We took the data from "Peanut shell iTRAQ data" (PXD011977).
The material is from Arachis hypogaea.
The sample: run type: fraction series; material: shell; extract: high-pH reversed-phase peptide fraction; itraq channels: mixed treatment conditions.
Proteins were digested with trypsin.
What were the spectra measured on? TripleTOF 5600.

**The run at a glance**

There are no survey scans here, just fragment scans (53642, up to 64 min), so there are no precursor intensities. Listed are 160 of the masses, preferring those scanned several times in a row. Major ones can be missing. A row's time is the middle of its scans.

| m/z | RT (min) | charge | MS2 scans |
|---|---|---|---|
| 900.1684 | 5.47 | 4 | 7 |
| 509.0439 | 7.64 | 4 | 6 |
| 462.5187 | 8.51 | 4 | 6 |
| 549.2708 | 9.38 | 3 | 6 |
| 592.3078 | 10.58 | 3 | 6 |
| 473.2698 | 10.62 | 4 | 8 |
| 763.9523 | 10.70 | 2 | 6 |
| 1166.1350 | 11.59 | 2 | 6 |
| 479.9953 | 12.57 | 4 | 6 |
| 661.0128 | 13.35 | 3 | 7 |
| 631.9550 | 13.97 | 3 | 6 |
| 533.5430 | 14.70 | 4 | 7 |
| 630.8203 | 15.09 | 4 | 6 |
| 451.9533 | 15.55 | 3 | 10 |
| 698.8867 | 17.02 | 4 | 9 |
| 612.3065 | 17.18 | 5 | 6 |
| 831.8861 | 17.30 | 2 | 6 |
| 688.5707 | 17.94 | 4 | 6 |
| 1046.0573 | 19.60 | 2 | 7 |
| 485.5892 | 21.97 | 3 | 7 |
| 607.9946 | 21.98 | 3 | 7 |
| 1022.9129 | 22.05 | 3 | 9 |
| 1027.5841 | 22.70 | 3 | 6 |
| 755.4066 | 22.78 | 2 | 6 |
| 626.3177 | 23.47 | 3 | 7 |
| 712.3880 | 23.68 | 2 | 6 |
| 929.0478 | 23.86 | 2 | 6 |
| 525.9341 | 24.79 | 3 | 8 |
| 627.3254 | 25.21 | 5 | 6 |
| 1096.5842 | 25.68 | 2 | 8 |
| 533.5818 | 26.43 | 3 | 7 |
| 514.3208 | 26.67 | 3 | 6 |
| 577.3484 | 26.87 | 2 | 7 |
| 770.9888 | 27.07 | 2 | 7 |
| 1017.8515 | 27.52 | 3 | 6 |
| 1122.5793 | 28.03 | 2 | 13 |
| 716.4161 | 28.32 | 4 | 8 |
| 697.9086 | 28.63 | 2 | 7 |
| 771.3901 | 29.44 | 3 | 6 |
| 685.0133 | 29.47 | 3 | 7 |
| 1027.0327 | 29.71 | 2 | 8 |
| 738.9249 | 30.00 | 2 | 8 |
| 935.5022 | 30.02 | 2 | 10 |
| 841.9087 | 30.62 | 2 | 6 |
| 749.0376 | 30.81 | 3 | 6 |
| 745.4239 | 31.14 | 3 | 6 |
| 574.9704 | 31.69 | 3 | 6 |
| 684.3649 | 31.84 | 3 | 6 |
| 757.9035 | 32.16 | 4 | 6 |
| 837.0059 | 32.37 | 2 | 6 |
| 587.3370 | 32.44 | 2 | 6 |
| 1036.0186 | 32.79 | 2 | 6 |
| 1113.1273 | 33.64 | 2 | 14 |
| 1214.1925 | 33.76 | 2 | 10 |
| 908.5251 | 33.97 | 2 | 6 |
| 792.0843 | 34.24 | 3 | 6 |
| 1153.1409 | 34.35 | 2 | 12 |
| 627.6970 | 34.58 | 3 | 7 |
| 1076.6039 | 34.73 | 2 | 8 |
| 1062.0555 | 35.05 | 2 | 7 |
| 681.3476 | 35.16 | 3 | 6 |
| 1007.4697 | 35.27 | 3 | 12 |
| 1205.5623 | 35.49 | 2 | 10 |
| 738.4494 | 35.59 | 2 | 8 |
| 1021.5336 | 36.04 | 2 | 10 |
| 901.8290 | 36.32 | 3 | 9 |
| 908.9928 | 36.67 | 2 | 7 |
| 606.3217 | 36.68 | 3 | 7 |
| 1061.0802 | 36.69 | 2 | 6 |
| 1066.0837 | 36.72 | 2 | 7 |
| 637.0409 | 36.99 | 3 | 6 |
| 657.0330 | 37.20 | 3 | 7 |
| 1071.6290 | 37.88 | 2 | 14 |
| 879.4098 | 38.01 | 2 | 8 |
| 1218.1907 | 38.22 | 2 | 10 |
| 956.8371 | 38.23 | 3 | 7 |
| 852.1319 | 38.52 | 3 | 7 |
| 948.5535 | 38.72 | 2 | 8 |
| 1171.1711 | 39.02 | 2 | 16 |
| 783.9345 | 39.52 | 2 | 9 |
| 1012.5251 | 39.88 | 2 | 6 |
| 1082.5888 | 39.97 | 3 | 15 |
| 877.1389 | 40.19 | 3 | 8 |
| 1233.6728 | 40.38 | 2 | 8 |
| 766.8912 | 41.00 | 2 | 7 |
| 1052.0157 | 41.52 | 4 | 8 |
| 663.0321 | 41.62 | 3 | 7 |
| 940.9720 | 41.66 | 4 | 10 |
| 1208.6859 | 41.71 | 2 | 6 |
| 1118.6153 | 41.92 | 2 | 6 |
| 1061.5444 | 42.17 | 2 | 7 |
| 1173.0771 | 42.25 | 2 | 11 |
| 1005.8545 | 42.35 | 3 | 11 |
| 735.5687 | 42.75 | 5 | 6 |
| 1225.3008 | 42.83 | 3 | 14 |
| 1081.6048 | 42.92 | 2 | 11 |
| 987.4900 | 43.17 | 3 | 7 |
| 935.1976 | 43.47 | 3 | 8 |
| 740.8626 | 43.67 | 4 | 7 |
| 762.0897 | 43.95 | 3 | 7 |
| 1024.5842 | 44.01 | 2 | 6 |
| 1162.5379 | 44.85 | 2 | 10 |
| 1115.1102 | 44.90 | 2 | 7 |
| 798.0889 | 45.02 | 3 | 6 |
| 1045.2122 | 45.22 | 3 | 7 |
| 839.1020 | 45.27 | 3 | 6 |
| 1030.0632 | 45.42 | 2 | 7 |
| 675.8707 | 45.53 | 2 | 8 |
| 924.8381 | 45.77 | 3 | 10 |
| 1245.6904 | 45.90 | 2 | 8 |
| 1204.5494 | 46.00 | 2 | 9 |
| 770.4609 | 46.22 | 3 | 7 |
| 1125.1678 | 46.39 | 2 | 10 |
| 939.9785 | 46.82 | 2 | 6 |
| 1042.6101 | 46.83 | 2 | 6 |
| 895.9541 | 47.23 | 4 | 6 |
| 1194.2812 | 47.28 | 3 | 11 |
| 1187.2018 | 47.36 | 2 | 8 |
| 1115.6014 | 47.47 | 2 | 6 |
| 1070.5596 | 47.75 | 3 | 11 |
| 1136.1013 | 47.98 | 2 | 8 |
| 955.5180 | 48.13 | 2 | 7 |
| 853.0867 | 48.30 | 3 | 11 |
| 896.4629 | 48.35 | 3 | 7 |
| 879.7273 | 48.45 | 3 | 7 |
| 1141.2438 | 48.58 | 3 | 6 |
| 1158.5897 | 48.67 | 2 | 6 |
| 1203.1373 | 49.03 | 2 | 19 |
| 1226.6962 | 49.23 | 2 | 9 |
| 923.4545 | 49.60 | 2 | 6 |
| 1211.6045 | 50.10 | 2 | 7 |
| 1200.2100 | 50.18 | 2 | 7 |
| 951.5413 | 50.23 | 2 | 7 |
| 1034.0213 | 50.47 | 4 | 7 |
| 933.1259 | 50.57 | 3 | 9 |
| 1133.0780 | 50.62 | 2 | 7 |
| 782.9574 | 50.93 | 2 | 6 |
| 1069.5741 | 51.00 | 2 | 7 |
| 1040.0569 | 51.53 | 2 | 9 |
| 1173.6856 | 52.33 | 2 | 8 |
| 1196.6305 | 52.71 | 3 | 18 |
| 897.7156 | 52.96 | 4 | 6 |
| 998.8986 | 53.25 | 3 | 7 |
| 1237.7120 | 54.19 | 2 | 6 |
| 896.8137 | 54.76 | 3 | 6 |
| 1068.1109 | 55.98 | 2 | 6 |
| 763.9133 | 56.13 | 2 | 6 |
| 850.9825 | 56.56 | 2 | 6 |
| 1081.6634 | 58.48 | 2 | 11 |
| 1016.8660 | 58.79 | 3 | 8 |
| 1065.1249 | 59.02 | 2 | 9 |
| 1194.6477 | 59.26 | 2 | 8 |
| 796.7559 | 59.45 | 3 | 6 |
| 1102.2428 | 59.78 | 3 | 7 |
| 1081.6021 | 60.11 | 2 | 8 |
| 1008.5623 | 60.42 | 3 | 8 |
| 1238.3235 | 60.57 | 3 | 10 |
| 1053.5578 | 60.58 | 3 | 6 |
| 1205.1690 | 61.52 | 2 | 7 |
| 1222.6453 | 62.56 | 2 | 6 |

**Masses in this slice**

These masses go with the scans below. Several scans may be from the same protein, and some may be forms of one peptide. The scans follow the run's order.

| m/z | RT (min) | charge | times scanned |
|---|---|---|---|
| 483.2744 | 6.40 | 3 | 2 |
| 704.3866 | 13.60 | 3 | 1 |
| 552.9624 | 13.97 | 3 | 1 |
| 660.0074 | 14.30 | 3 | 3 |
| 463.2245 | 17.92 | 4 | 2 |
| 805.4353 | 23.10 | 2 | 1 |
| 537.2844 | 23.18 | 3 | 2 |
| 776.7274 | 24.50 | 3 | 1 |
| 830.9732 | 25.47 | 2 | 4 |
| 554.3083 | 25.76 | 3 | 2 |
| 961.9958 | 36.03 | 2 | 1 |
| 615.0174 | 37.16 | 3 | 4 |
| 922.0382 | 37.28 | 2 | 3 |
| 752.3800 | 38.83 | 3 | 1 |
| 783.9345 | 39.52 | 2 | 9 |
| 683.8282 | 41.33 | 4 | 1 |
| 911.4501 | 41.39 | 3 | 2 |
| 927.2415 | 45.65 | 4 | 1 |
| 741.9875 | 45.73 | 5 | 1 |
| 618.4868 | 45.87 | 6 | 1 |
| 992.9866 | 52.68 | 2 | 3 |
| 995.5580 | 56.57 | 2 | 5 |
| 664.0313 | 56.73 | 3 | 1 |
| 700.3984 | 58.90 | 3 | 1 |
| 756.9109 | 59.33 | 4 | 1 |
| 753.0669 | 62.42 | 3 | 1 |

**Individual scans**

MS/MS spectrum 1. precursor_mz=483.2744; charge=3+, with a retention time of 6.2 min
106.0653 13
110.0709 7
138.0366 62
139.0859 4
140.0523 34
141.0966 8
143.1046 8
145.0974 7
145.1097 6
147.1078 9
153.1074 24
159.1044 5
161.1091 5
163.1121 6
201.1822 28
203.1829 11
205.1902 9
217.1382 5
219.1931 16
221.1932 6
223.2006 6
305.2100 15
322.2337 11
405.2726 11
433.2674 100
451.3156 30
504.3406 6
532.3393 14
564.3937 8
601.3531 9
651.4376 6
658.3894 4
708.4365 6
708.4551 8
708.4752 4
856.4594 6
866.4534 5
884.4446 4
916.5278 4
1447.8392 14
Best match: [+304.2054]-GAYSNSLK[+304.2054]
Match probability: 98%
Runners-up: nothing close
From: Endoglucanase (Ahy_A03g010820, A0A445DNL5)
Peak identities:
305.2100 tag ion
405.2726 a(2)
433.2674 b(2)
451.3156 y(1)
564.3937 y(2)
651.4376 y(3)
884.4446 b(6)

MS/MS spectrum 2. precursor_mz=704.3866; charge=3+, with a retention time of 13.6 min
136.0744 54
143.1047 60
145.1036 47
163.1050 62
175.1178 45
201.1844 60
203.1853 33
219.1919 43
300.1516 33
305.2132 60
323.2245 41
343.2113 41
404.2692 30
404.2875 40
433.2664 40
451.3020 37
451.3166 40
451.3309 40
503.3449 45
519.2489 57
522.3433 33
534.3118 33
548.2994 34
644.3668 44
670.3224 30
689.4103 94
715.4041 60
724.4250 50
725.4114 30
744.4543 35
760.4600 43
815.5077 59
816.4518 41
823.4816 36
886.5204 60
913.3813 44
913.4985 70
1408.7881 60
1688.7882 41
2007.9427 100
Best match: [+304.2054]-QTPLAAPTNPTASTIPAR
Match probability: 99%
Runners-up: nothing close
From: TOM1-like protein (Ahy_A07g033859, A0A445CAC1)
Peak identities:
175.1178 y(1)
343.2113 y(3)
433.2664 b(1)
534.3118 b(2)
644.3668 y(6)
715.4041 y(7)
744.4543 b(4)
816.4518 y(8)
886.5204 b(6)
913.4985 y(9)

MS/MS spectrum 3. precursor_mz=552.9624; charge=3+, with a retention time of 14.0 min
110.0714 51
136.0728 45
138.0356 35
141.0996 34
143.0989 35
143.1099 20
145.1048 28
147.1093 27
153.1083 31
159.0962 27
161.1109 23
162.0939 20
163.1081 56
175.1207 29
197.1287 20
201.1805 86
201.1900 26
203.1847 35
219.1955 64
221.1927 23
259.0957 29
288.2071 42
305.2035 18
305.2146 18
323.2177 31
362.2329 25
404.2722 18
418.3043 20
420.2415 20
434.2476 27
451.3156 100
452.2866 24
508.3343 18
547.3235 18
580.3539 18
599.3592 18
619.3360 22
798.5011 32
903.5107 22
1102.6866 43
Best match: [+304.2054]-FVQNHQVPDLR
Match probability: 90%
Runners-up: nothing close
From: Brix domain-containing protein (Ahy_A03g016286, A0A445E2R7)
Peak identities:
110.0714 imm. H
175.1207 y(1)
288.2071 y(2)
305.2146 tag ion
452.2866 b(1)
599.3592 y(5)
619.3360 b(8)-NH3++

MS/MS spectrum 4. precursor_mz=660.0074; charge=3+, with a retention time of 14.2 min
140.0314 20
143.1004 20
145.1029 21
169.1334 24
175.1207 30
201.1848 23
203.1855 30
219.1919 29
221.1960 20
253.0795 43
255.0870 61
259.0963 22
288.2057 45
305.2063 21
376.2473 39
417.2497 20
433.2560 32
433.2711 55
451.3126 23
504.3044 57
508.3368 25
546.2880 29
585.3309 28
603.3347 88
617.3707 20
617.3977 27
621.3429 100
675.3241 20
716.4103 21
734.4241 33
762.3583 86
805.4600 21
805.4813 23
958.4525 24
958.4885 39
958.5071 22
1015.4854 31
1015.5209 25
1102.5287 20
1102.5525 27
Best match: [+304.2054]-AGTSIAASGPVSEEEIR
Match probability: 99%
Runners-up: nothing close
From: Phosphatidate cytidylyltransferase (Ahy_A04g021136, A0A445DJH5)
Peak identities:
175.1207 y(1)
288.2057 y(2)
376.2473 b(1)
417.2497 y(3)
433.2711 b(2)
546.2880 y(4)
603.3347 b(4)-H2O
621.3429 b(4)
675.3241 y(5)
716.4103 b(5)-H2O
734.4241 b(5)
762.3583 y(6)
805.4813 b(6)
958.4885 y(8)
1015.5209 y(9)
1102.5287 y(10)

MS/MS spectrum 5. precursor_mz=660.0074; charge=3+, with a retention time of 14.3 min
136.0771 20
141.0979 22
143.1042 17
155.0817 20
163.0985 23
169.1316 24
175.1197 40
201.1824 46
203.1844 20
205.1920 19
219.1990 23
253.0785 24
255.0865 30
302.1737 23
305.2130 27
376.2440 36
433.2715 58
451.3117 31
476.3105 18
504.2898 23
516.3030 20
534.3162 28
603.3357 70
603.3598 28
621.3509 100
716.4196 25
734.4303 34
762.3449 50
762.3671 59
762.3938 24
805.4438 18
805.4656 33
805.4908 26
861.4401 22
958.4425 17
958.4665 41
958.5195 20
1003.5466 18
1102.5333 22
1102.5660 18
The same precursor as scan 4 and at about the same time. Shared peaks include scan 4's b(2), b(4), b(5), b(6), y(1), y(6), y(8) and y(10).
Best match: [+304.2054]-AGTSIAASGPVSEEEIR
Match probability: 99%
Runners-up: nothing close
From: Phosphatidate cytidylyltransferase (Ahy_A04g021136, A0A445DJH5)
Peak identities:
155.0817 internal-GP
175.1197 y(1)
305.2130 tag ion
376.2440 b(1)
433.2715 b(2)
516.3030 b(3)-H2O
534.3162 b(3)
603.3357 b(4)-H2O
621.3509 b(4)
716.4196 b(5)-H2O
734.4303 b(5)
762.3671 y(6)
805.4656 b(6)
861.4401 y(7)
958.4665 y(8)
1102.5333 y(10)

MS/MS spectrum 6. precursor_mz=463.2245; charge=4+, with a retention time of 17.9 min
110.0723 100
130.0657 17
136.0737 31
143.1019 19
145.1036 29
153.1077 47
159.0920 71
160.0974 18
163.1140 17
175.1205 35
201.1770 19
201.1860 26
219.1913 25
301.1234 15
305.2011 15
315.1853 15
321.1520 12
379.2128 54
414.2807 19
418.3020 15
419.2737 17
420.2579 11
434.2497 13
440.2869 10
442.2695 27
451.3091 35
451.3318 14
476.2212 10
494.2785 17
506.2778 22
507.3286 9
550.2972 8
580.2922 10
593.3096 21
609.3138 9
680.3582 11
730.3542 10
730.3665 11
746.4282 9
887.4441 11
Best match: [+304.2054]-HWVTEYHVDGFR
Match probability: 90%
Runners-up: nothing close
From: isoamylase (Ahy_A07g033472, A0A445C9C7)
Peak identities:
110.0723 imm. H
159.0920 imm. W
160.0974 imm. W 13C
175.1205 y(1)
379.2128 y(3)
414.2807 a(1)
593.3096 y(5)
730.3665 y(6)

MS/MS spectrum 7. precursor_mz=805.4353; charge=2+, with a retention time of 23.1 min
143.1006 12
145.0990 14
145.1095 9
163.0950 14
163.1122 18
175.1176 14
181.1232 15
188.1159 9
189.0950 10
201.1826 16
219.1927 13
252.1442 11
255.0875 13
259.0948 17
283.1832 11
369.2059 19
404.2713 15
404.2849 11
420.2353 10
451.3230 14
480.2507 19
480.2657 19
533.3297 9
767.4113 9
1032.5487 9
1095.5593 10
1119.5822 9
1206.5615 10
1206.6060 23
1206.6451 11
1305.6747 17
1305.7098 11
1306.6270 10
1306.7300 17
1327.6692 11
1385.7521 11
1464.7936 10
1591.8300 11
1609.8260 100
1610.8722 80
Best match: [+304.2054]-VSSVQPLDSAFR
Match probability: 90%
Runners-up: nothing close
From: Nucleolar protein 6 (Ahy_B05g079323, A0A444Z9J3)
Peak identities:
175.1176 y(1)
404.2849 b(1)
480.2507 y(4)
1032.5487 y(9)
1119.5822 y(10)
1206.6060 y(11)

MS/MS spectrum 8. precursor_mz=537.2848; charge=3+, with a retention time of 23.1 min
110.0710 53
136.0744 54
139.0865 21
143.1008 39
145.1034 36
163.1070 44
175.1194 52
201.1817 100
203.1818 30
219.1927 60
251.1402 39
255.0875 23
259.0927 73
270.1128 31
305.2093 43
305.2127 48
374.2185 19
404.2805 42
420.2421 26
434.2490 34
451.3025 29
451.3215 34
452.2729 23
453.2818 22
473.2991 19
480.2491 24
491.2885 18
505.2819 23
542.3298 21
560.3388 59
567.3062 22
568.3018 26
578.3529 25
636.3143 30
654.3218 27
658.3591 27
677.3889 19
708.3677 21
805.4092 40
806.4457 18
Same neutral mass as scan 7, in a different charge state and at about the same time. The peaks in common include that scan's b(1), y(1) and y(4).
Best match: [+304.2054]-VSSVQPLDSAFR
Match probability: 99%
Runners-up: nothing close
From: Nucleolar protein 6 (Ahy_B05g079323, A0A444Z9J3)
Peak identities:
175.1194 y(1)
305.2127 tag ion
404.2805 b(1)
473.2991 b(2)-H2O
480.2491 y(4)
560.3388 b(3)-H2O
578.3529 b(3)
708.3677 y(6)
805.4092 y(7)

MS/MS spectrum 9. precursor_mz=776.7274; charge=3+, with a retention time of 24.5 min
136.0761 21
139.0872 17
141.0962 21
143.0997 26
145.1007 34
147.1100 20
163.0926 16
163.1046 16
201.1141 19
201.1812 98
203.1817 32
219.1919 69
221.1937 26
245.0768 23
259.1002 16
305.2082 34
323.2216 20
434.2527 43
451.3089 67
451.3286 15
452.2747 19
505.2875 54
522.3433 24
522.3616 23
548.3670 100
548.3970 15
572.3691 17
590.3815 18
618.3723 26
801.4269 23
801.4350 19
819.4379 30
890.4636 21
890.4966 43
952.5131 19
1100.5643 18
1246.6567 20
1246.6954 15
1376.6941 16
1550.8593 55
Best match: [+304.2054]-EALNSALDEEMSADPK[+304.2054]
Match probability: 90%
Runners-up: nothing close
From: Pyruvate dehydrogenase E1 component subunit beta (Ahy_B04g071998, A0A444ZM49)
Peak identities:
305.2082 tag ion
434.2527 b(1)
451.3089 y(1)
505.2875 b(2)
548.3670 y(2)
590.3815 a(3)
618.3723 b(3)
801.4350 b(5)-H2O
819.4379 b(5)
890.4966 b(6)
952.5131 y(6)
1100.5643 b(8)-H2O
1376.6941 b(10)

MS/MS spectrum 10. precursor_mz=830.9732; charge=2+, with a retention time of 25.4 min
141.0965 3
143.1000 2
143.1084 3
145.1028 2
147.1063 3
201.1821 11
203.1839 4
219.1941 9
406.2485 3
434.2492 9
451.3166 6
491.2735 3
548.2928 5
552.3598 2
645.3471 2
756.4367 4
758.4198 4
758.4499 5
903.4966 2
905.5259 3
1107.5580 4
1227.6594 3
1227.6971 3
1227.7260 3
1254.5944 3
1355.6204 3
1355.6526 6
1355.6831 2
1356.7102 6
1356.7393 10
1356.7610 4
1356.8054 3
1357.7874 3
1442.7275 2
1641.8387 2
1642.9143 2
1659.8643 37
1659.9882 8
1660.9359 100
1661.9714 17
Best match: [+304.2054]-EGGPLFGFTK[+304.2054]
Match probability: 90%
Runners-up: nothing close
From: Photosystem II 22 kDa protein, chloroplastic (Ahy_Scaffold5g107771, A0A444WQ52)
Peak identities:
434.2492 b(1)
451.3166 y(1)
491.2735 b(2)
548.2928 b(3)
552.3598 y(2)
645.3471 b(4)
756.4367 y(4)
758.4198 b(5)
1227.6971 y(9)
1660.9359 precursor

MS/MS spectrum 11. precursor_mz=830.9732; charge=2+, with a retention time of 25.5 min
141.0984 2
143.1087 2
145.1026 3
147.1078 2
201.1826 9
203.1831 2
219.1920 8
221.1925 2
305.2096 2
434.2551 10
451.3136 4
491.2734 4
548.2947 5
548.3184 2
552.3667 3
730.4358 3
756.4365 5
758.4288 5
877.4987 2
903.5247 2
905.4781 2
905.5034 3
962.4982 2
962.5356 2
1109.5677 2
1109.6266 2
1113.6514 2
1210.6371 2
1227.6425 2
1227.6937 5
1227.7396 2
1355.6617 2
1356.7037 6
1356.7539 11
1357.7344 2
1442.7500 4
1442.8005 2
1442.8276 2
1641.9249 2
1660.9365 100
The same precursor as scan 10 and at about the same time. The peaks in common include that scan's b(1), b(2), b(3), b(5), y(1), y(2) and y(9).
Best match: [+304.2054]-EGGPLFGFTK[+304.2054]
Match probability: 99%
Runners-up: nothing close
From: Photosystem II 22 kDa protein, chloroplastic (Ahy_Scaffold5g107771, A0A444WQ52)
Peak identities:
305.2096 tag ion
434.2551 b(1)
451.3136 y(1)
491.2734 b(2)
548.2947 b(3)
548.3184 y(7)-H2O++
552.3667 y(2)
730.4358 a(5)
758.4288 b(5)
877.4987 a(6)
903.5247 y(5)
905.5034 b(6)
962.5356 b(7)
1113.6514 y(7)
1210.6371 b(9)
1227.6937 y(9)
1660.9365 precursor

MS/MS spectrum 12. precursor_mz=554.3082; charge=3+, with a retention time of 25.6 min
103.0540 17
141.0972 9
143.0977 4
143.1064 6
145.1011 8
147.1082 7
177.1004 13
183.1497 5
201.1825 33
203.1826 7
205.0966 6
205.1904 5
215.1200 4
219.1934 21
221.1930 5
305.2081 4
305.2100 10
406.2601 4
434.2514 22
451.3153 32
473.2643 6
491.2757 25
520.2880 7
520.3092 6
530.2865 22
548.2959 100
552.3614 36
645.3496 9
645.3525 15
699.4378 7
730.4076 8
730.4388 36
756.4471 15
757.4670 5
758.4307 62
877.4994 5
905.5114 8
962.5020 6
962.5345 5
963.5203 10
The same neutral mass as scan 10, at another charge and at about the same time. Shared peaks include that scan's b(1), b(2), b(3), b(4), b(5), y(1), y(2) and y(4).
Best match: [+304.2054]-EGGPLFGFTK[+304.2054]
Match probability: 99%
Runners-up: nothing close
From: Photosystem II 22 kDa protein, chloroplastic (Ahy_Scaffold5g107771, A0A444WQ52)
Peak identities:
177.1004 internal-FG-CO
205.0966 internal-FG
305.2100 tag ion
406.2601 a(1)
434.2514 b(1)
451.3153 y(1)
473.2643 b(2)-H2O
491.2757 b(2)
520.3092 a(3)
530.2865 b(3)-H2O
548.2959 b(3)
552.3614 y(2)
645.3496 b(4)
699.4378 y(3)
730.4388 a(5)
756.4471 y(4)
758.4307 b(5)
877.4994 a(6)
905.5114 b(6)
962.5345 b(7)

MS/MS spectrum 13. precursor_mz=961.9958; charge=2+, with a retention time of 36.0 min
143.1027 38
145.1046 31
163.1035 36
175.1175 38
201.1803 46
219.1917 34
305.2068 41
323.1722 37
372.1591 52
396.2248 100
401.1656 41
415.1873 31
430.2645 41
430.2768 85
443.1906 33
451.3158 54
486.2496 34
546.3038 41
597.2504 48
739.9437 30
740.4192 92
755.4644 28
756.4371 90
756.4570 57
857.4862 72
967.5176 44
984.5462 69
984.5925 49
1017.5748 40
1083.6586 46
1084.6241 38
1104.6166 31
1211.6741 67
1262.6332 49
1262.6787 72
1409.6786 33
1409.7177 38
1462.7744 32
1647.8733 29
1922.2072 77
Best match: VEDGIFGTSGGFGFTK[+304.2054]
Match probability: 90%
Runners-up: nothing close
From: Photosystem II 22 kDa protein, chloroplastic (Ahy_Scaffold5g107771, A0A444WQ52)
Peak identities:
401.1656 b(4)
451.3158 y(1)
756.4570 y(4)
1017.5748 y(7)
1104.6166 y(8)
1262.6787 y(10)
1409.7177 y(11)

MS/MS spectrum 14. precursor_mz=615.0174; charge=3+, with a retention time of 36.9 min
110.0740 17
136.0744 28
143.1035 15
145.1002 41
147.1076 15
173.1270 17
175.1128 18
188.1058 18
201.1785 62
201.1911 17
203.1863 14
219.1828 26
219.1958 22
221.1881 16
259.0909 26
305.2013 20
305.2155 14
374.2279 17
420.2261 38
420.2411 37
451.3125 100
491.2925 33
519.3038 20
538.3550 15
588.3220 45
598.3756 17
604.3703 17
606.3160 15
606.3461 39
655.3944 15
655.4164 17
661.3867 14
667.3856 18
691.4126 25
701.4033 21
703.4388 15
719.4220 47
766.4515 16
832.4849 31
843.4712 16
Best match: [+304.2054]-DVSLLLDQGFK[+304.2054]
Match probability: 99%
Runners-up: nothing close
From: YbaK/aminoacyl-tRNA synthetase-associated domain-containing protein (Ahy_A07g033654, A0A445C9R6)
Peak identities:
420.2411 b(1)
451.3125 y(1)
519.3038 b(2)
588.3220 b(3)-H2O
598.3756 y(2)
606.3461 b(3)
655.4164 y(3)
701.4033 b(4)-H2O
719.4220 b(4)
766.4515 y(4)-NH3

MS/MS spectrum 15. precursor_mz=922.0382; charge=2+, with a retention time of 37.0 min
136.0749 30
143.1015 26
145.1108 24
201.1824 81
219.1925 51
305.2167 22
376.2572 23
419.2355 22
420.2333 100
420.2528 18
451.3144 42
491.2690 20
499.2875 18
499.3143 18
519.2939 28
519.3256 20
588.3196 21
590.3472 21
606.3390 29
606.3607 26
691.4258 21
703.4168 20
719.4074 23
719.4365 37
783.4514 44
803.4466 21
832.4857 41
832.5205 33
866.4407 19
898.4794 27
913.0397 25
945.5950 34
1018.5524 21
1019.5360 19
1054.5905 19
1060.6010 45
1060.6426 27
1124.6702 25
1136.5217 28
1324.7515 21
The same neutral mass as scan 14, in a different charge state and at about the same time. The peaks in common include that scan's b(1), b(2), b(3), b(4) and y(1).
Best match: [+304.2054]-DVSLLLDQGFK[+304.2054]
Match probability: 99%
Runners-up: nothing close
From: YbaK/aminoacyl-tRNA synthetase-associated domain-containing protein (Ahy_A07g033654, A0A445C9R6)
Peak identities:
420.2333 b(1)
451.3144 y(1)
519.2939 b(2)
588.3196 b(3)-H2O
606.3390 b(3)
691.4258 a(4)
703.4168 y(10)-H2O++
719.4365 b(4)
783.4514 y(4)
832.5205 b(5)
898.4794 y(5)
913.0397 precursor-H2O++
945.5950 b(6)
1060.6010 b(7)
1124.6702 y(7)
1324.7515 y(9)

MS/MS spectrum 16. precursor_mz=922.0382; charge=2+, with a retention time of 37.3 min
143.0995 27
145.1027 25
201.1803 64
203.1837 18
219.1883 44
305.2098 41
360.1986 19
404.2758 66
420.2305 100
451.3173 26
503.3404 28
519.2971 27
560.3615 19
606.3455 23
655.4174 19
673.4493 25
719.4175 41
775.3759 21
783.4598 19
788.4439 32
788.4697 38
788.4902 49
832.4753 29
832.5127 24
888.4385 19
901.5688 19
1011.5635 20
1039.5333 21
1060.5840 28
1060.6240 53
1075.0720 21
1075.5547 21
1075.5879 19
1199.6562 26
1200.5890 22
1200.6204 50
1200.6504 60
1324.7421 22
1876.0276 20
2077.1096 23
Same precursor as scan 15 and at about the same time. The peaks in common include that scan's b(3), b(5), b(7), y(1) and y(4).
Best match: [+304.2054]-DVSLLLDQGFK[+304.2054]
Match probability: 98%
Runners-up: nothing close
From: YbaK/aminoacyl-tRNA synthetase-associated domain-containing protein (Ahy_A07g033654, A0A445C9R6)
Peak identities:
451.3173 y(1)
606.3455 b(3)
655.4174 y(3)
719.4175 b(4)
783.4598 y(4)
832.5127 b(5)
1011.5635 y(6)
1060.6240 b(7)

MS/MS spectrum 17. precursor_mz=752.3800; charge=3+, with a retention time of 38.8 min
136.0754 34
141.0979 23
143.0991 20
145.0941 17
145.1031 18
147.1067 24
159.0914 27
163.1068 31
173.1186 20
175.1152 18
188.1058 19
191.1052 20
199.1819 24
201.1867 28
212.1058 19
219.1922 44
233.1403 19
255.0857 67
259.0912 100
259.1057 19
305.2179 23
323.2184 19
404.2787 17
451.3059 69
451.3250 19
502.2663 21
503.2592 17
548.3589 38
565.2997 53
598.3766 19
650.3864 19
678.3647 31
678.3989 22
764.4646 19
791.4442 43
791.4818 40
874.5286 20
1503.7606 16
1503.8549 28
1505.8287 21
Best match: unidentified

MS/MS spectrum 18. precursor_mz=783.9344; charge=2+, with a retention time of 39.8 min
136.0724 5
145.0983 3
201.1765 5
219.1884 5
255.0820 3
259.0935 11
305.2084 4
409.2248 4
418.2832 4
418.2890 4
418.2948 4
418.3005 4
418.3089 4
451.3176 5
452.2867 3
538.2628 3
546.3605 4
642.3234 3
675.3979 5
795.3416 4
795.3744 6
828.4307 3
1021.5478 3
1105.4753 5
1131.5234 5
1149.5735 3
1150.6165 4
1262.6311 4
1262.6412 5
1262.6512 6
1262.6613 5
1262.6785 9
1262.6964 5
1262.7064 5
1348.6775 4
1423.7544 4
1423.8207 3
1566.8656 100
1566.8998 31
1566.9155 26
Best match: [+304.2054]-LQELQIEFSR
Match probability: 90%
Runners-up: nothing close
From: YbaK/aminoacyl-tRNA synthetase-associated domain-containing protein (Ahy_A07g033654, A0A445C9R6)
Peak identities:
409.2248 y(3)
418.2948 b(1)
538.2628 y(4)
546.3605 b(2)
675.3979 b(3)
1021.5478 y(8)
1149.5735 y(9)

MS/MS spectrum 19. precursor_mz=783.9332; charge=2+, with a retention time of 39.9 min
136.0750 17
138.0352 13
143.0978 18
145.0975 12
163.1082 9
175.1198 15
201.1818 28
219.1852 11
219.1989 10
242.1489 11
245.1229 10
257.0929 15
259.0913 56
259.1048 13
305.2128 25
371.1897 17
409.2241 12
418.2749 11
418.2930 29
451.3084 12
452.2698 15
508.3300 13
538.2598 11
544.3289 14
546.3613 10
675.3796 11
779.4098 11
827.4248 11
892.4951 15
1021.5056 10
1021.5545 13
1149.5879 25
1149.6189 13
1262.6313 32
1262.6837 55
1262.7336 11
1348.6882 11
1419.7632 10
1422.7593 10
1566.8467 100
Same precursor as scan 18 and at about the same time. The peaks in common include scan 18's b(1), b(2), y(3), y(4), y(8) and y(9).
Best match: [+304.2054]-LQELQIEFSR
Match probability: 99%
Runners-up: nothing close
From: YbaK/aminoacyl-tRNA synthetase-associated domain-containing protein (Ahy_A07g033654, A0A445C9R6)
Peak identities:
175.1198 y(1)
245.1229 y(2)-NH3
305.2128 tag ion
409.2241 y(3)
418.2930 b(1)
538.2598 y(4)
546.3613 b(2)
779.4098 y(6)
892.4951 y(7)
1021.5545 y(8)
1149.5879 y(9)

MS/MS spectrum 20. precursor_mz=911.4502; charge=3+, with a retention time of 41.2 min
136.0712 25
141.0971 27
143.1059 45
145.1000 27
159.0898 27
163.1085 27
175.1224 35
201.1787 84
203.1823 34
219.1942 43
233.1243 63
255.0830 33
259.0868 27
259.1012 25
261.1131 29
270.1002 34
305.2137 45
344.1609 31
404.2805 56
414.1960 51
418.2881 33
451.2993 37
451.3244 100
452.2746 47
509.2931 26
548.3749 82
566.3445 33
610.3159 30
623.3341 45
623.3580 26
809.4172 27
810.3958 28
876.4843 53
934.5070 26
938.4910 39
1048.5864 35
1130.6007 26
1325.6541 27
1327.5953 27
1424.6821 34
Best match: [+304.2054]-FGNWESGENVPYTAYFDK[+304.2054]
Match probability: 90%
Runners-up: nothing close
From: RIN4 pathogenic type III effector avirulence factor Avr cleavage site domain-containing protein (Ahy_A09g045704, A0A445BMZ4)
Peak identities:
159.0898 imm. W
305.2137 tag ion
451.3244 y(1)
452.2746 b(1)
509.2931 b(2)
566.3445 y(2)
623.3341 b(3)
809.4172 b(4)
876.4843 y(4)
1424.6821 b(10)

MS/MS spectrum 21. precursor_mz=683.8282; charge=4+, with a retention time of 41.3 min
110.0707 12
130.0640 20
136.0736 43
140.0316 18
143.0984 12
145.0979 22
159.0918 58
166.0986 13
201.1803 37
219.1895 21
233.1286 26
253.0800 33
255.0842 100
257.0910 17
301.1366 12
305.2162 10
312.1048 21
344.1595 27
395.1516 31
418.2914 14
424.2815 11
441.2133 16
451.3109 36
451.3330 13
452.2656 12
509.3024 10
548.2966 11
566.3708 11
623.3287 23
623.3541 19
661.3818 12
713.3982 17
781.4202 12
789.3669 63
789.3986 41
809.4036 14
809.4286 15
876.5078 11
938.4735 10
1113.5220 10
Best match: [+304.2054]-FGNWESGENVPYTAYFDK[+304.2054]
Match probability: 90%
Runners-up: nothing close
From: RIN4 pathogenic type III effector avirulence factor Avr cleavage site domain-containing protein (Ahy_A09g045704, A0A445BMZ4)
Peak identities:
136.0736 imm. Y
159.0918 imm. W
305.2162 tag ion
424.2815 a(1)
451.3109 y(1)
509.3024 b(2)
623.3541 b(3)
809.4286 b(4)
938.4735 b(5)

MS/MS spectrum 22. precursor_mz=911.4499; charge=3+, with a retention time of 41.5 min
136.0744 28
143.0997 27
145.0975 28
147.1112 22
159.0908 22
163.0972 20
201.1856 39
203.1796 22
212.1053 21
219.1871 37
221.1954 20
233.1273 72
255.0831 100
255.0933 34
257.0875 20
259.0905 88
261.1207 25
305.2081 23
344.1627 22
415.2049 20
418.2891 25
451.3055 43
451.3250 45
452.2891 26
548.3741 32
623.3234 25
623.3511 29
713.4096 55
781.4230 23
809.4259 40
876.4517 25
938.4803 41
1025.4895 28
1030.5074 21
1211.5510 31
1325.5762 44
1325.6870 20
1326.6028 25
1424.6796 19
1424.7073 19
Same precursor as scan 20 and at about the same time. Shared peaks include that scan's b(4), b(10) and y(1).
Best match: [+304.2054]-FGNWESGENVPYTAYFDK[+304.2054]
Match probability: 99%
Runners-up: nothing close
From: RIN4 pathogenic type III effector avirulence factor Avr cleavage site domain-containing protein (Ahy_A09g045704, A0A445BMZ4)
Peak identities:
136.0744 imm. Y
159.0908 imm. W
451.3250 y(1)
452.2891 b(1)
623.3511 b(3)
713.4096 y(3)
809.4259 b(4)
938.4803 b(5)
1025.4895 b(6)
1211.5510 b(8)
1424.6796 b(10)

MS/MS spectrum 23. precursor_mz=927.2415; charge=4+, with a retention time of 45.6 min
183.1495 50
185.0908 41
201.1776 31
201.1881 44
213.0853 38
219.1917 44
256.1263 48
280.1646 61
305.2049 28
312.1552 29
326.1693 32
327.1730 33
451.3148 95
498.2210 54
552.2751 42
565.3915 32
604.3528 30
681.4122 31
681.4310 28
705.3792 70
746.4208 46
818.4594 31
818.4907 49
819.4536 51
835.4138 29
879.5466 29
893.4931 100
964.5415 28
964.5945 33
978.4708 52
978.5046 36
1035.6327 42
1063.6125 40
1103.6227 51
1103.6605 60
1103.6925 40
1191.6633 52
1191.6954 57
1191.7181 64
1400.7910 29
Best match: [+42.0106]-AAAAARPLVTVQPLDGDMATDAQPTVPLPDVMK[+304.2054]
Match probability: 90%
Runners-up: nothing close
From: Large ribosomal subunit protein uL4 C-terminal domain-containing protein (Ahy_B02g059350, A0A445AGJ8)
Peak identities:
185.0908 b(2)
256.1263 b(3)
312.1552 internal-PDV
326.1693 internal-PLD
451.3148 y(1)
681.4310 y(3)
746.4208 b(8)-H2O
893.4931 y(5)
964.5415 b(10)
1063.6125 b(11)
1103.6605 y(7)
1191.6954 b(12)
1400.7910 y(10)

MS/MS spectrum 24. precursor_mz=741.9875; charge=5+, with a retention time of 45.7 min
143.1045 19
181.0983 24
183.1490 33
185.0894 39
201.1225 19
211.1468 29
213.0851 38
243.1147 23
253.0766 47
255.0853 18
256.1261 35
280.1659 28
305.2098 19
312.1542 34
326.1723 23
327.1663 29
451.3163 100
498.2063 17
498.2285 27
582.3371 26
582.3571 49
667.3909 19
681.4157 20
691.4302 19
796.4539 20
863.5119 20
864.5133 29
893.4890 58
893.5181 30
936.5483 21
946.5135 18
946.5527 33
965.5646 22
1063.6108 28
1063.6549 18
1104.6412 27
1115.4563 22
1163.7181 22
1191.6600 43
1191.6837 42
Same neutral mass as scan 23, in a different charge state and at about the same time. The peaks in common include scan 23's b(2), b(3), b(11), b(12), y(1) and y(3).
Best match: [+42.0106]-AAAAARPLVTVQPLDGDMATDAQPTVPLPDVMK[+304.2054]
Match probability: 90%
Runners-up: nothing close
From: Large ribosomal subunit protein uL4 C-terminal domain-containing protein (Ahy_B02g059350, A0A445AGJ8)
Peak identities:
185.0894 b(2)
256.1261 b(3)
305.2098 tag ion
312.1542 internal-PDV
326.1723 internal-PLD
327.1663 b(4)
451.3163 y(1)
582.3571 y(2)
681.4157 y(3)
796.4539 y(4)
863.5119 b(9)
893.5181 y(5)
946.5527 b(10)-H2O
1063.6108 b(11)
1191.6837 b(12)

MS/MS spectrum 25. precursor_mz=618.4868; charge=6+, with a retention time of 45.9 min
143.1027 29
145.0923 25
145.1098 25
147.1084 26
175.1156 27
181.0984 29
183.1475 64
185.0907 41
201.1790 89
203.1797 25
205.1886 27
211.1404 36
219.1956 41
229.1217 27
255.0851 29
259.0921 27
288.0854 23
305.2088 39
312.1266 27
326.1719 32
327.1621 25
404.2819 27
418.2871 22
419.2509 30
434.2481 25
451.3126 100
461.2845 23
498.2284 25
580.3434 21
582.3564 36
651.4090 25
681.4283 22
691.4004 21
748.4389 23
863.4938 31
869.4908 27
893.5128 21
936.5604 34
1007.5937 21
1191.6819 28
Same neutral mass as scan 24, in a different charge state and at about the same time. The peaks in common include that scan's b(2), b(4), b(9), b(12), y(1), y(2), y(3) and y(5).
Best match: [+42.0106]-AAAAARPLVTVQPLDGDMATDAQPTVPLPDVMK[+304.2054]
Match probability: 90%
Runners-up: nothing close
From: Large ribosomal subunit protein uL4 C-terminal domain-containing protein (Ahy_B02g059350, A0A445AGJ8)
Peak identities:
185.0907 b(2)
305.2088 tag ion
326.1719 internal-PLD
327.1621 b(4)
451.3126 y(1)
582.3564 y(2)
681.4283 y(3)
863.4938 b(9)
893.5128 y(5)
1191.6819 b(12)

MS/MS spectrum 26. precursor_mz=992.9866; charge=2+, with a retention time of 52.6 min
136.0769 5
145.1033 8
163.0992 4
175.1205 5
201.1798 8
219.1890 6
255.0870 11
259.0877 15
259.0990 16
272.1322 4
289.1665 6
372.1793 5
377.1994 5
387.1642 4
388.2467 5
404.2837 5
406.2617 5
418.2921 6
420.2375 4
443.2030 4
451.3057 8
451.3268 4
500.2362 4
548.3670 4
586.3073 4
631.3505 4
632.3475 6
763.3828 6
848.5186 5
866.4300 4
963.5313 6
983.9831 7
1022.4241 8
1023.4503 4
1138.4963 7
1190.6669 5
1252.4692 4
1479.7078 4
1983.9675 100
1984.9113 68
Best match: [+304.2054]-TTLLDDFMYYENR
Match probability: 90%
Runners-up: nothing close
From: Uncharacterized protein (Ahy_A01g001140, A0A445EMG3)
Peak identities:
136.0769 imm. Y
175.1205 y(1)
272.1322 y(2)-NH3
289.1665 y(2)
406.2617 b(1)
848.5186 b(5)
963.5313 b(6)
983.9831 precursor-H2O++
1022.4241 y(7)
1252.4692 y(9)

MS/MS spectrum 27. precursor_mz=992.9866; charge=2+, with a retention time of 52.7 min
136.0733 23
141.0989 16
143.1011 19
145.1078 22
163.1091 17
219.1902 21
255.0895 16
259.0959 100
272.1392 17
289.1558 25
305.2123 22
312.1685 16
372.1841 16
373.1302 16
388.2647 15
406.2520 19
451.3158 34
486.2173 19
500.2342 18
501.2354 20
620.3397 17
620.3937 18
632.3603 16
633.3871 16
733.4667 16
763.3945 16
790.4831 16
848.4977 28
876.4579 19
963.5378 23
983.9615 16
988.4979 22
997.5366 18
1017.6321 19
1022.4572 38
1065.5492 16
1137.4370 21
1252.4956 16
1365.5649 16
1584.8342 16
Best match: [+304.2054]-TTLLDDFMYYENR
Match probability: 90%
Runners-up: nothing close
From: Uncharacterized protein (Ahy_A01g001140, A0A445EMG3)
Peak identities:
136.0733 imm. Y
272.1392 y(2)-NH3
305.2123 tag ion
620.3937 b(3)
733.4667 b(4)
848.4977 b(5)
963.5378 b(6)
983.9615 precursor-H2O++
1022.4572 y(7)
1252.4956 y(9)
1365.5649 y(10)

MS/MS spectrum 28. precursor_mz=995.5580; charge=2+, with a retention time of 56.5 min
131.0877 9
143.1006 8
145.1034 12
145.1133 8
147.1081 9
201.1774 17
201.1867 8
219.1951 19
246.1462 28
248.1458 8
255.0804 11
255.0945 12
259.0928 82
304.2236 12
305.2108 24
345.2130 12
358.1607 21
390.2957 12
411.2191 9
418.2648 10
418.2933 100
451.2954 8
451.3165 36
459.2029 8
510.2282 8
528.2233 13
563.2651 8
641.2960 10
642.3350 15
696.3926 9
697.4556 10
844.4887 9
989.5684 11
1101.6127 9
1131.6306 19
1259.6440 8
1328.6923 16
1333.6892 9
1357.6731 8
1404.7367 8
Best match: [+304.2054]-LPAASDAALASLMWIR
Match probability: 90%
Runners-up: nothing close
From: Alpha/beta hydrolase fold-3 domain-containing protein (Ahy_A06g030031, A0A445CUY6)
Peak identities:
305.2108 tag ion
390.2957 a(1)
418.2933 b(1)
989.5684 y(8)
1131.6306 y(10)
1333.6892 y(12)
1404.7367 y(13)

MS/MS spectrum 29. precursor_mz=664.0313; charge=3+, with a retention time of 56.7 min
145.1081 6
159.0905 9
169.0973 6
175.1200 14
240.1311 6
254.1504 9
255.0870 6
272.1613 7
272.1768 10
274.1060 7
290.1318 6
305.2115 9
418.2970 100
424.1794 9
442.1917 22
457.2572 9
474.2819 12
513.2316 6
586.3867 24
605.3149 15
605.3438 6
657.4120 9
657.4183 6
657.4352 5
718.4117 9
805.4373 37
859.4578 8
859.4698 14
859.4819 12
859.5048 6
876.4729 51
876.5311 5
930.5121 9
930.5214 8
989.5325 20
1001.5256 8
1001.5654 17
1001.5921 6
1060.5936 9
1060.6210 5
Best match: [+304.2054]-LPAASDAALASLMWIR
Match probability: 99%
Runners-up: nothing close
From: Alpha/beta hydrolase fold-3 domain-containing protein (Ahy_A06g030031, A0A445CUY6)
Peak identities:
159.0905 imm. W
169.0973 internal-PA
175.1200 y(1)
254.1504 internal-LAS-H2O
272.1613 internal-LAS
305.2115 tag ion
418.2970 b(1)
442.1917 internal-PAASD
457.2572 y(3)-NH3
474.2819 y(3)
513.2316 internal-PAASDA
586.3867 b(3)
605.3149 y(4)
657.4183 b(4)
718.4117 y(5)
805.4373 y(6)
859.4578 y(7)-NH3
859.4819 b(6)
876.4729 y(7)
930.5214 b(7)
1001.5654 b(8)
1060.5936 y(9)

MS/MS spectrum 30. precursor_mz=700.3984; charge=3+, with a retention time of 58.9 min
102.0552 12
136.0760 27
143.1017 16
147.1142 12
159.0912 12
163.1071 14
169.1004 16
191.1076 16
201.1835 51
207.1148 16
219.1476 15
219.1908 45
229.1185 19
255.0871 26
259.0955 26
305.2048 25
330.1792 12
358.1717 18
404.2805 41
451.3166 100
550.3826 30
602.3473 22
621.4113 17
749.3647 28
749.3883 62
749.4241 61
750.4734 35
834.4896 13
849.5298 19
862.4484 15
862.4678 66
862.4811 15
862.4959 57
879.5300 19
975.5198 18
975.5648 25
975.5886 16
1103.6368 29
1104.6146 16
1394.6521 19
Best match: [+304.2054]-VESEILQFVEAVK[+304.2054]
Match probability: 99%
Runners-up: nothing close
From: ATP synthase subunit O (Ahy_B08g091148, A0A444Y1J4)
Peak identities:
102.0552 imm. E
404.2805 b(1)
451.3166 y(1)
550.3826 y(2)
602.3473 b(3)-H2O
621.4113 y(3)
749.3883 b(4)
750.4734 y(4)
834.4896 a(5)
849.5298 y(5)
862.4811 b(5)
975.5648 b(6)
1103.6368 b(7)

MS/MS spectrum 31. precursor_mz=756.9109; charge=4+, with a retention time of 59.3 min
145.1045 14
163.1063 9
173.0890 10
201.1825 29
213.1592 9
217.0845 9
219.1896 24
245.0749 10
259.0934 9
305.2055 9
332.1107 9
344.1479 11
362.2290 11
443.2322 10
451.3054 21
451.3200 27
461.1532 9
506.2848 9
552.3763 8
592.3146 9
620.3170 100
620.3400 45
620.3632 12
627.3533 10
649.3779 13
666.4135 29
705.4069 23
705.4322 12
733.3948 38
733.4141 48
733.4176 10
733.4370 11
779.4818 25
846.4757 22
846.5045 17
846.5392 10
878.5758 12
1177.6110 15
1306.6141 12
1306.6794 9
Best match: [+304.2054]-GSGNIISEDEITALVDDLVINTK[+304.2054]
Match probability: 99%
Runners-up: nothing close
From: Uncharacterized protein (Ahy_A05g023866, A0A445D4S2)
Peak identities:
332.1107 internal-SED
344.1479 internal-DDL
362.2290 b(1)
451.3200 y(1)
461.1532 internal-SEDE
506.2848 b(3)
552.3763 y(2)
620.3400 b(4)
649.3779 y(3)-NH3
666.4135 y(3)
733.4141 b(5)
779.4818 y(4)
846.5045 b(6)
878.5758 y(5)
1177.6110 b(9)

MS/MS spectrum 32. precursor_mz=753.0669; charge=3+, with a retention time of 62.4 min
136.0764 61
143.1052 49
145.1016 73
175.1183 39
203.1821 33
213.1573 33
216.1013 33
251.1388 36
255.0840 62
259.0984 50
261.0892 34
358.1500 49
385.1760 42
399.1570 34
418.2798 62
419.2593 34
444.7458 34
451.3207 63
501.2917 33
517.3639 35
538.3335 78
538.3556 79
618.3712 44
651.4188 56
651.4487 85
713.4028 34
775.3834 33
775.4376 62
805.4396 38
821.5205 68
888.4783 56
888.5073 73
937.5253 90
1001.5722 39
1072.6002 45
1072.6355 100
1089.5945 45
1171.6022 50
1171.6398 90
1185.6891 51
Best match: [+304.2054]-FC[+57.0215]YGIPVDLTAGNISGLR
Match probability: 90%
Runners-up: nothing close
From: NPH3 domain-containing protein (Ahy_A03g011849, A0A445DRW8)
Peak identities:
136.0764 imm. Y
175.1183 y(1)
444.7458 y(9)++
501.2917 y(10)++
713.4028 y(14)++
775.3834 b(3)
888.4783 y(9)
1001.5722 y(10)

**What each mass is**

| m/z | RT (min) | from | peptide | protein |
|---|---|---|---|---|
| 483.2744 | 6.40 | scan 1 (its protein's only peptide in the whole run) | [+304.2054]-GAYSNSLK[+304.2054] | Endoglucanase (A0A445DNL5) (rests on one peptide) |
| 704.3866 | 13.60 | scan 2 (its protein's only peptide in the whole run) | [+304.2054]-QTPLAAPTNPTASTIPAR | TOM1-like protein (A0A445CAC1) (rests on one peptide) |
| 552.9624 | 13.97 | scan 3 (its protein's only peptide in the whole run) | [+304.2054]-FVQNHQVPDLR | Brix domain-containing protein (A0A445E2R7) (rests on one peptide) |
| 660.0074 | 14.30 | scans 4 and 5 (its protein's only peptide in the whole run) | [+304.2054]-AGTSIAASGPVSEEEIR | Phosphatidate cytidylyltransferase (A0A445DJH5) (rests on one peptide) |
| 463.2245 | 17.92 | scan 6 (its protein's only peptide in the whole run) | [+304.2054]-HWVTEYHVDGFR | isoamylase (A0A445C9C7) (rests on one peptide) |
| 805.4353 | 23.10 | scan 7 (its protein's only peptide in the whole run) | [+304.2054]-VSSVQPLDSAFR | Nucleolar protein 6 (A0A444Z9J3) (rests on one peptide) |
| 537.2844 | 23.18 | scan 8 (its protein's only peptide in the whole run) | [+304.2054]-VSSVQPLDSAFR | Nucleolar protein 6 (A0A444Z9J3) (rests on one peptide) |
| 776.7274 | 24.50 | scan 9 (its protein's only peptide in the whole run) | [+304.2054]-EALNSALDEEMSADPK[+304.2054] | Pyruvate dehydrogenase E1 component subunit beta (A0A444ZM49) (rests on one peptide) |
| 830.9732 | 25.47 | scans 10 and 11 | [+304.2054]-EGGPLFGFTK[+304.2054] | Photosystem II 22 kDa protein, chloroplastic (A0A444WQ52) |
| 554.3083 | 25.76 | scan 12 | [+304.2054]-EGGPLFGFTK[+304.2054] | Photosystem II 22 kDa protein, chloroplastic (A0A444WQ52) |
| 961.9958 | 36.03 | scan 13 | VEDGIFGTSGGFGFTK[+304.2054] | Photosystem II 22 kDa protein, chloroplastic (A0A444WQ52) |
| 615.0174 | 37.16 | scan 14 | [+304.2054]-DVSLLLDQGFK[+304.2054] | YbaK/aminoacyl-tRNA synthetase-associated domain-containing protein (A0A445C9R6) |
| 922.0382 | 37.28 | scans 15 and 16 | [+304.2054]-DVSLLLDQGFK[+304.2054] | YbaK/aminoacyl-tRNA synthetase-associated domain-containing protein (A0A445C9R6) |
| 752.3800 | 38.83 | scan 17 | unknown | - |
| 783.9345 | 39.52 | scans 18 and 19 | [+304.2054]-LQELQIEFSR | YbaK/aminoacyl-tRNA synthetase-associated domain-containing protein (A0A445C9R6) |
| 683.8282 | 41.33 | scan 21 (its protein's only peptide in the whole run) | [+304.2054]-FGNWESGENVPYTAYFDK[+304.2054] | RIN4 pathogenic type III effector avirulence factor Avr cleavage site domain-containing protein (A0A445BMZ4) (rests on one peptide) |
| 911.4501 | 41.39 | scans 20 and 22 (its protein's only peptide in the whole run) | [+304.2054]-FGNWESGENVPYTAYFDK[+304.2054] | RIN4 pathogenic type III effector avirulence factor Avr cleavage site domain-containing protein (A0A445BMZ4) (rests on one peptide) |
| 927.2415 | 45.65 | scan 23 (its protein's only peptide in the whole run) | [+42.0106]-AAAAARPLVTVQPLDGDMATDAQPTVPLPDVMK[+304.2054] | Large ribosomal subunit protein uL4 C-terminal domain-containing protein (A0A445AGJ8) (rests on one peptide) |
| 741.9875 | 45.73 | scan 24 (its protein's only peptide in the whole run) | [+42.0106]-AAAAARPLVTVQPLDGDMATDAQPTVPLPDVMK[+304.2054] | Large ribosomal subunit protein uL4 C-terminal domain-containing protein (A0A445AGJ8) (rests on one peptide) |
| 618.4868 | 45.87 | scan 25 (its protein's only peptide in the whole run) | [+42.0106]-AAAAARPLVTVQPLDGDMATDAQPTVPLPDVMK[+304.2054] | Large ribosomal subunit protein uL4 C-terminal domain-containing protein (A0A445AGJ8) (rests on one peptide) |
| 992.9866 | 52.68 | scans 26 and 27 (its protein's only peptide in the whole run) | [+304.2054]-TTLLDDFMYYENR | Uncharacterized protein (A0A445EMG3) (rests on one peptide) |
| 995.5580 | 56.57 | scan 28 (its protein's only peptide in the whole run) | [+304.2054]-LPAASDAALASLMWIR | Alpha/beta hydrolase fold-3 domain-containing protein (A0A445CUY6) (rests on one peptide) |
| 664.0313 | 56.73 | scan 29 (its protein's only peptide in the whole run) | [+304.2054]-LPAASDAALASLMWIR | Alpha/beta hydrolase fold-3 domain-containing protein (A0A445CUY6) (rests on one peptide) |
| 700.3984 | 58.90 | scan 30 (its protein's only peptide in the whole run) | [+304.2054]-VESEILQFVEAVK[+304.2054] | ATP synthase subunit O (A0A444Y1J4) (rests on one peptide) |
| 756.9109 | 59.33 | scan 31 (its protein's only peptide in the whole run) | [+304.2054]-GSGNIISEDEITALVDDLVINTK[+304.2054] | Uncharacterized protein (A0A445D4S2) (rests on one peptide) |
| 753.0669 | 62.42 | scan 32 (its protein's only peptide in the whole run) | [+304.2054]-FC[+57.0215]YGIPVDLTAGNISGLR | NPH3 domain-containing protein (A0A445DRW8) (rests on one peptide) |

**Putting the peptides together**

- Scans 10, 11, 12 and 13: 2 peptides of Photosystem II 22 kDa protein, chloroplastic (Ahy_Scaffold5g107771, A0A444WQ52). These scans cover residues 80-95 and 189-198 of its 271 residues.
- Scans 14, 15, 16, 18 and 19: 2 peptides of YbaK/aminoacyl-tRNA synthetase-associated domain-containing protein (Ahy_A07g033654, A0A445C9R6). These scans cover residues 91-100 and 194-204 of its 401 residues.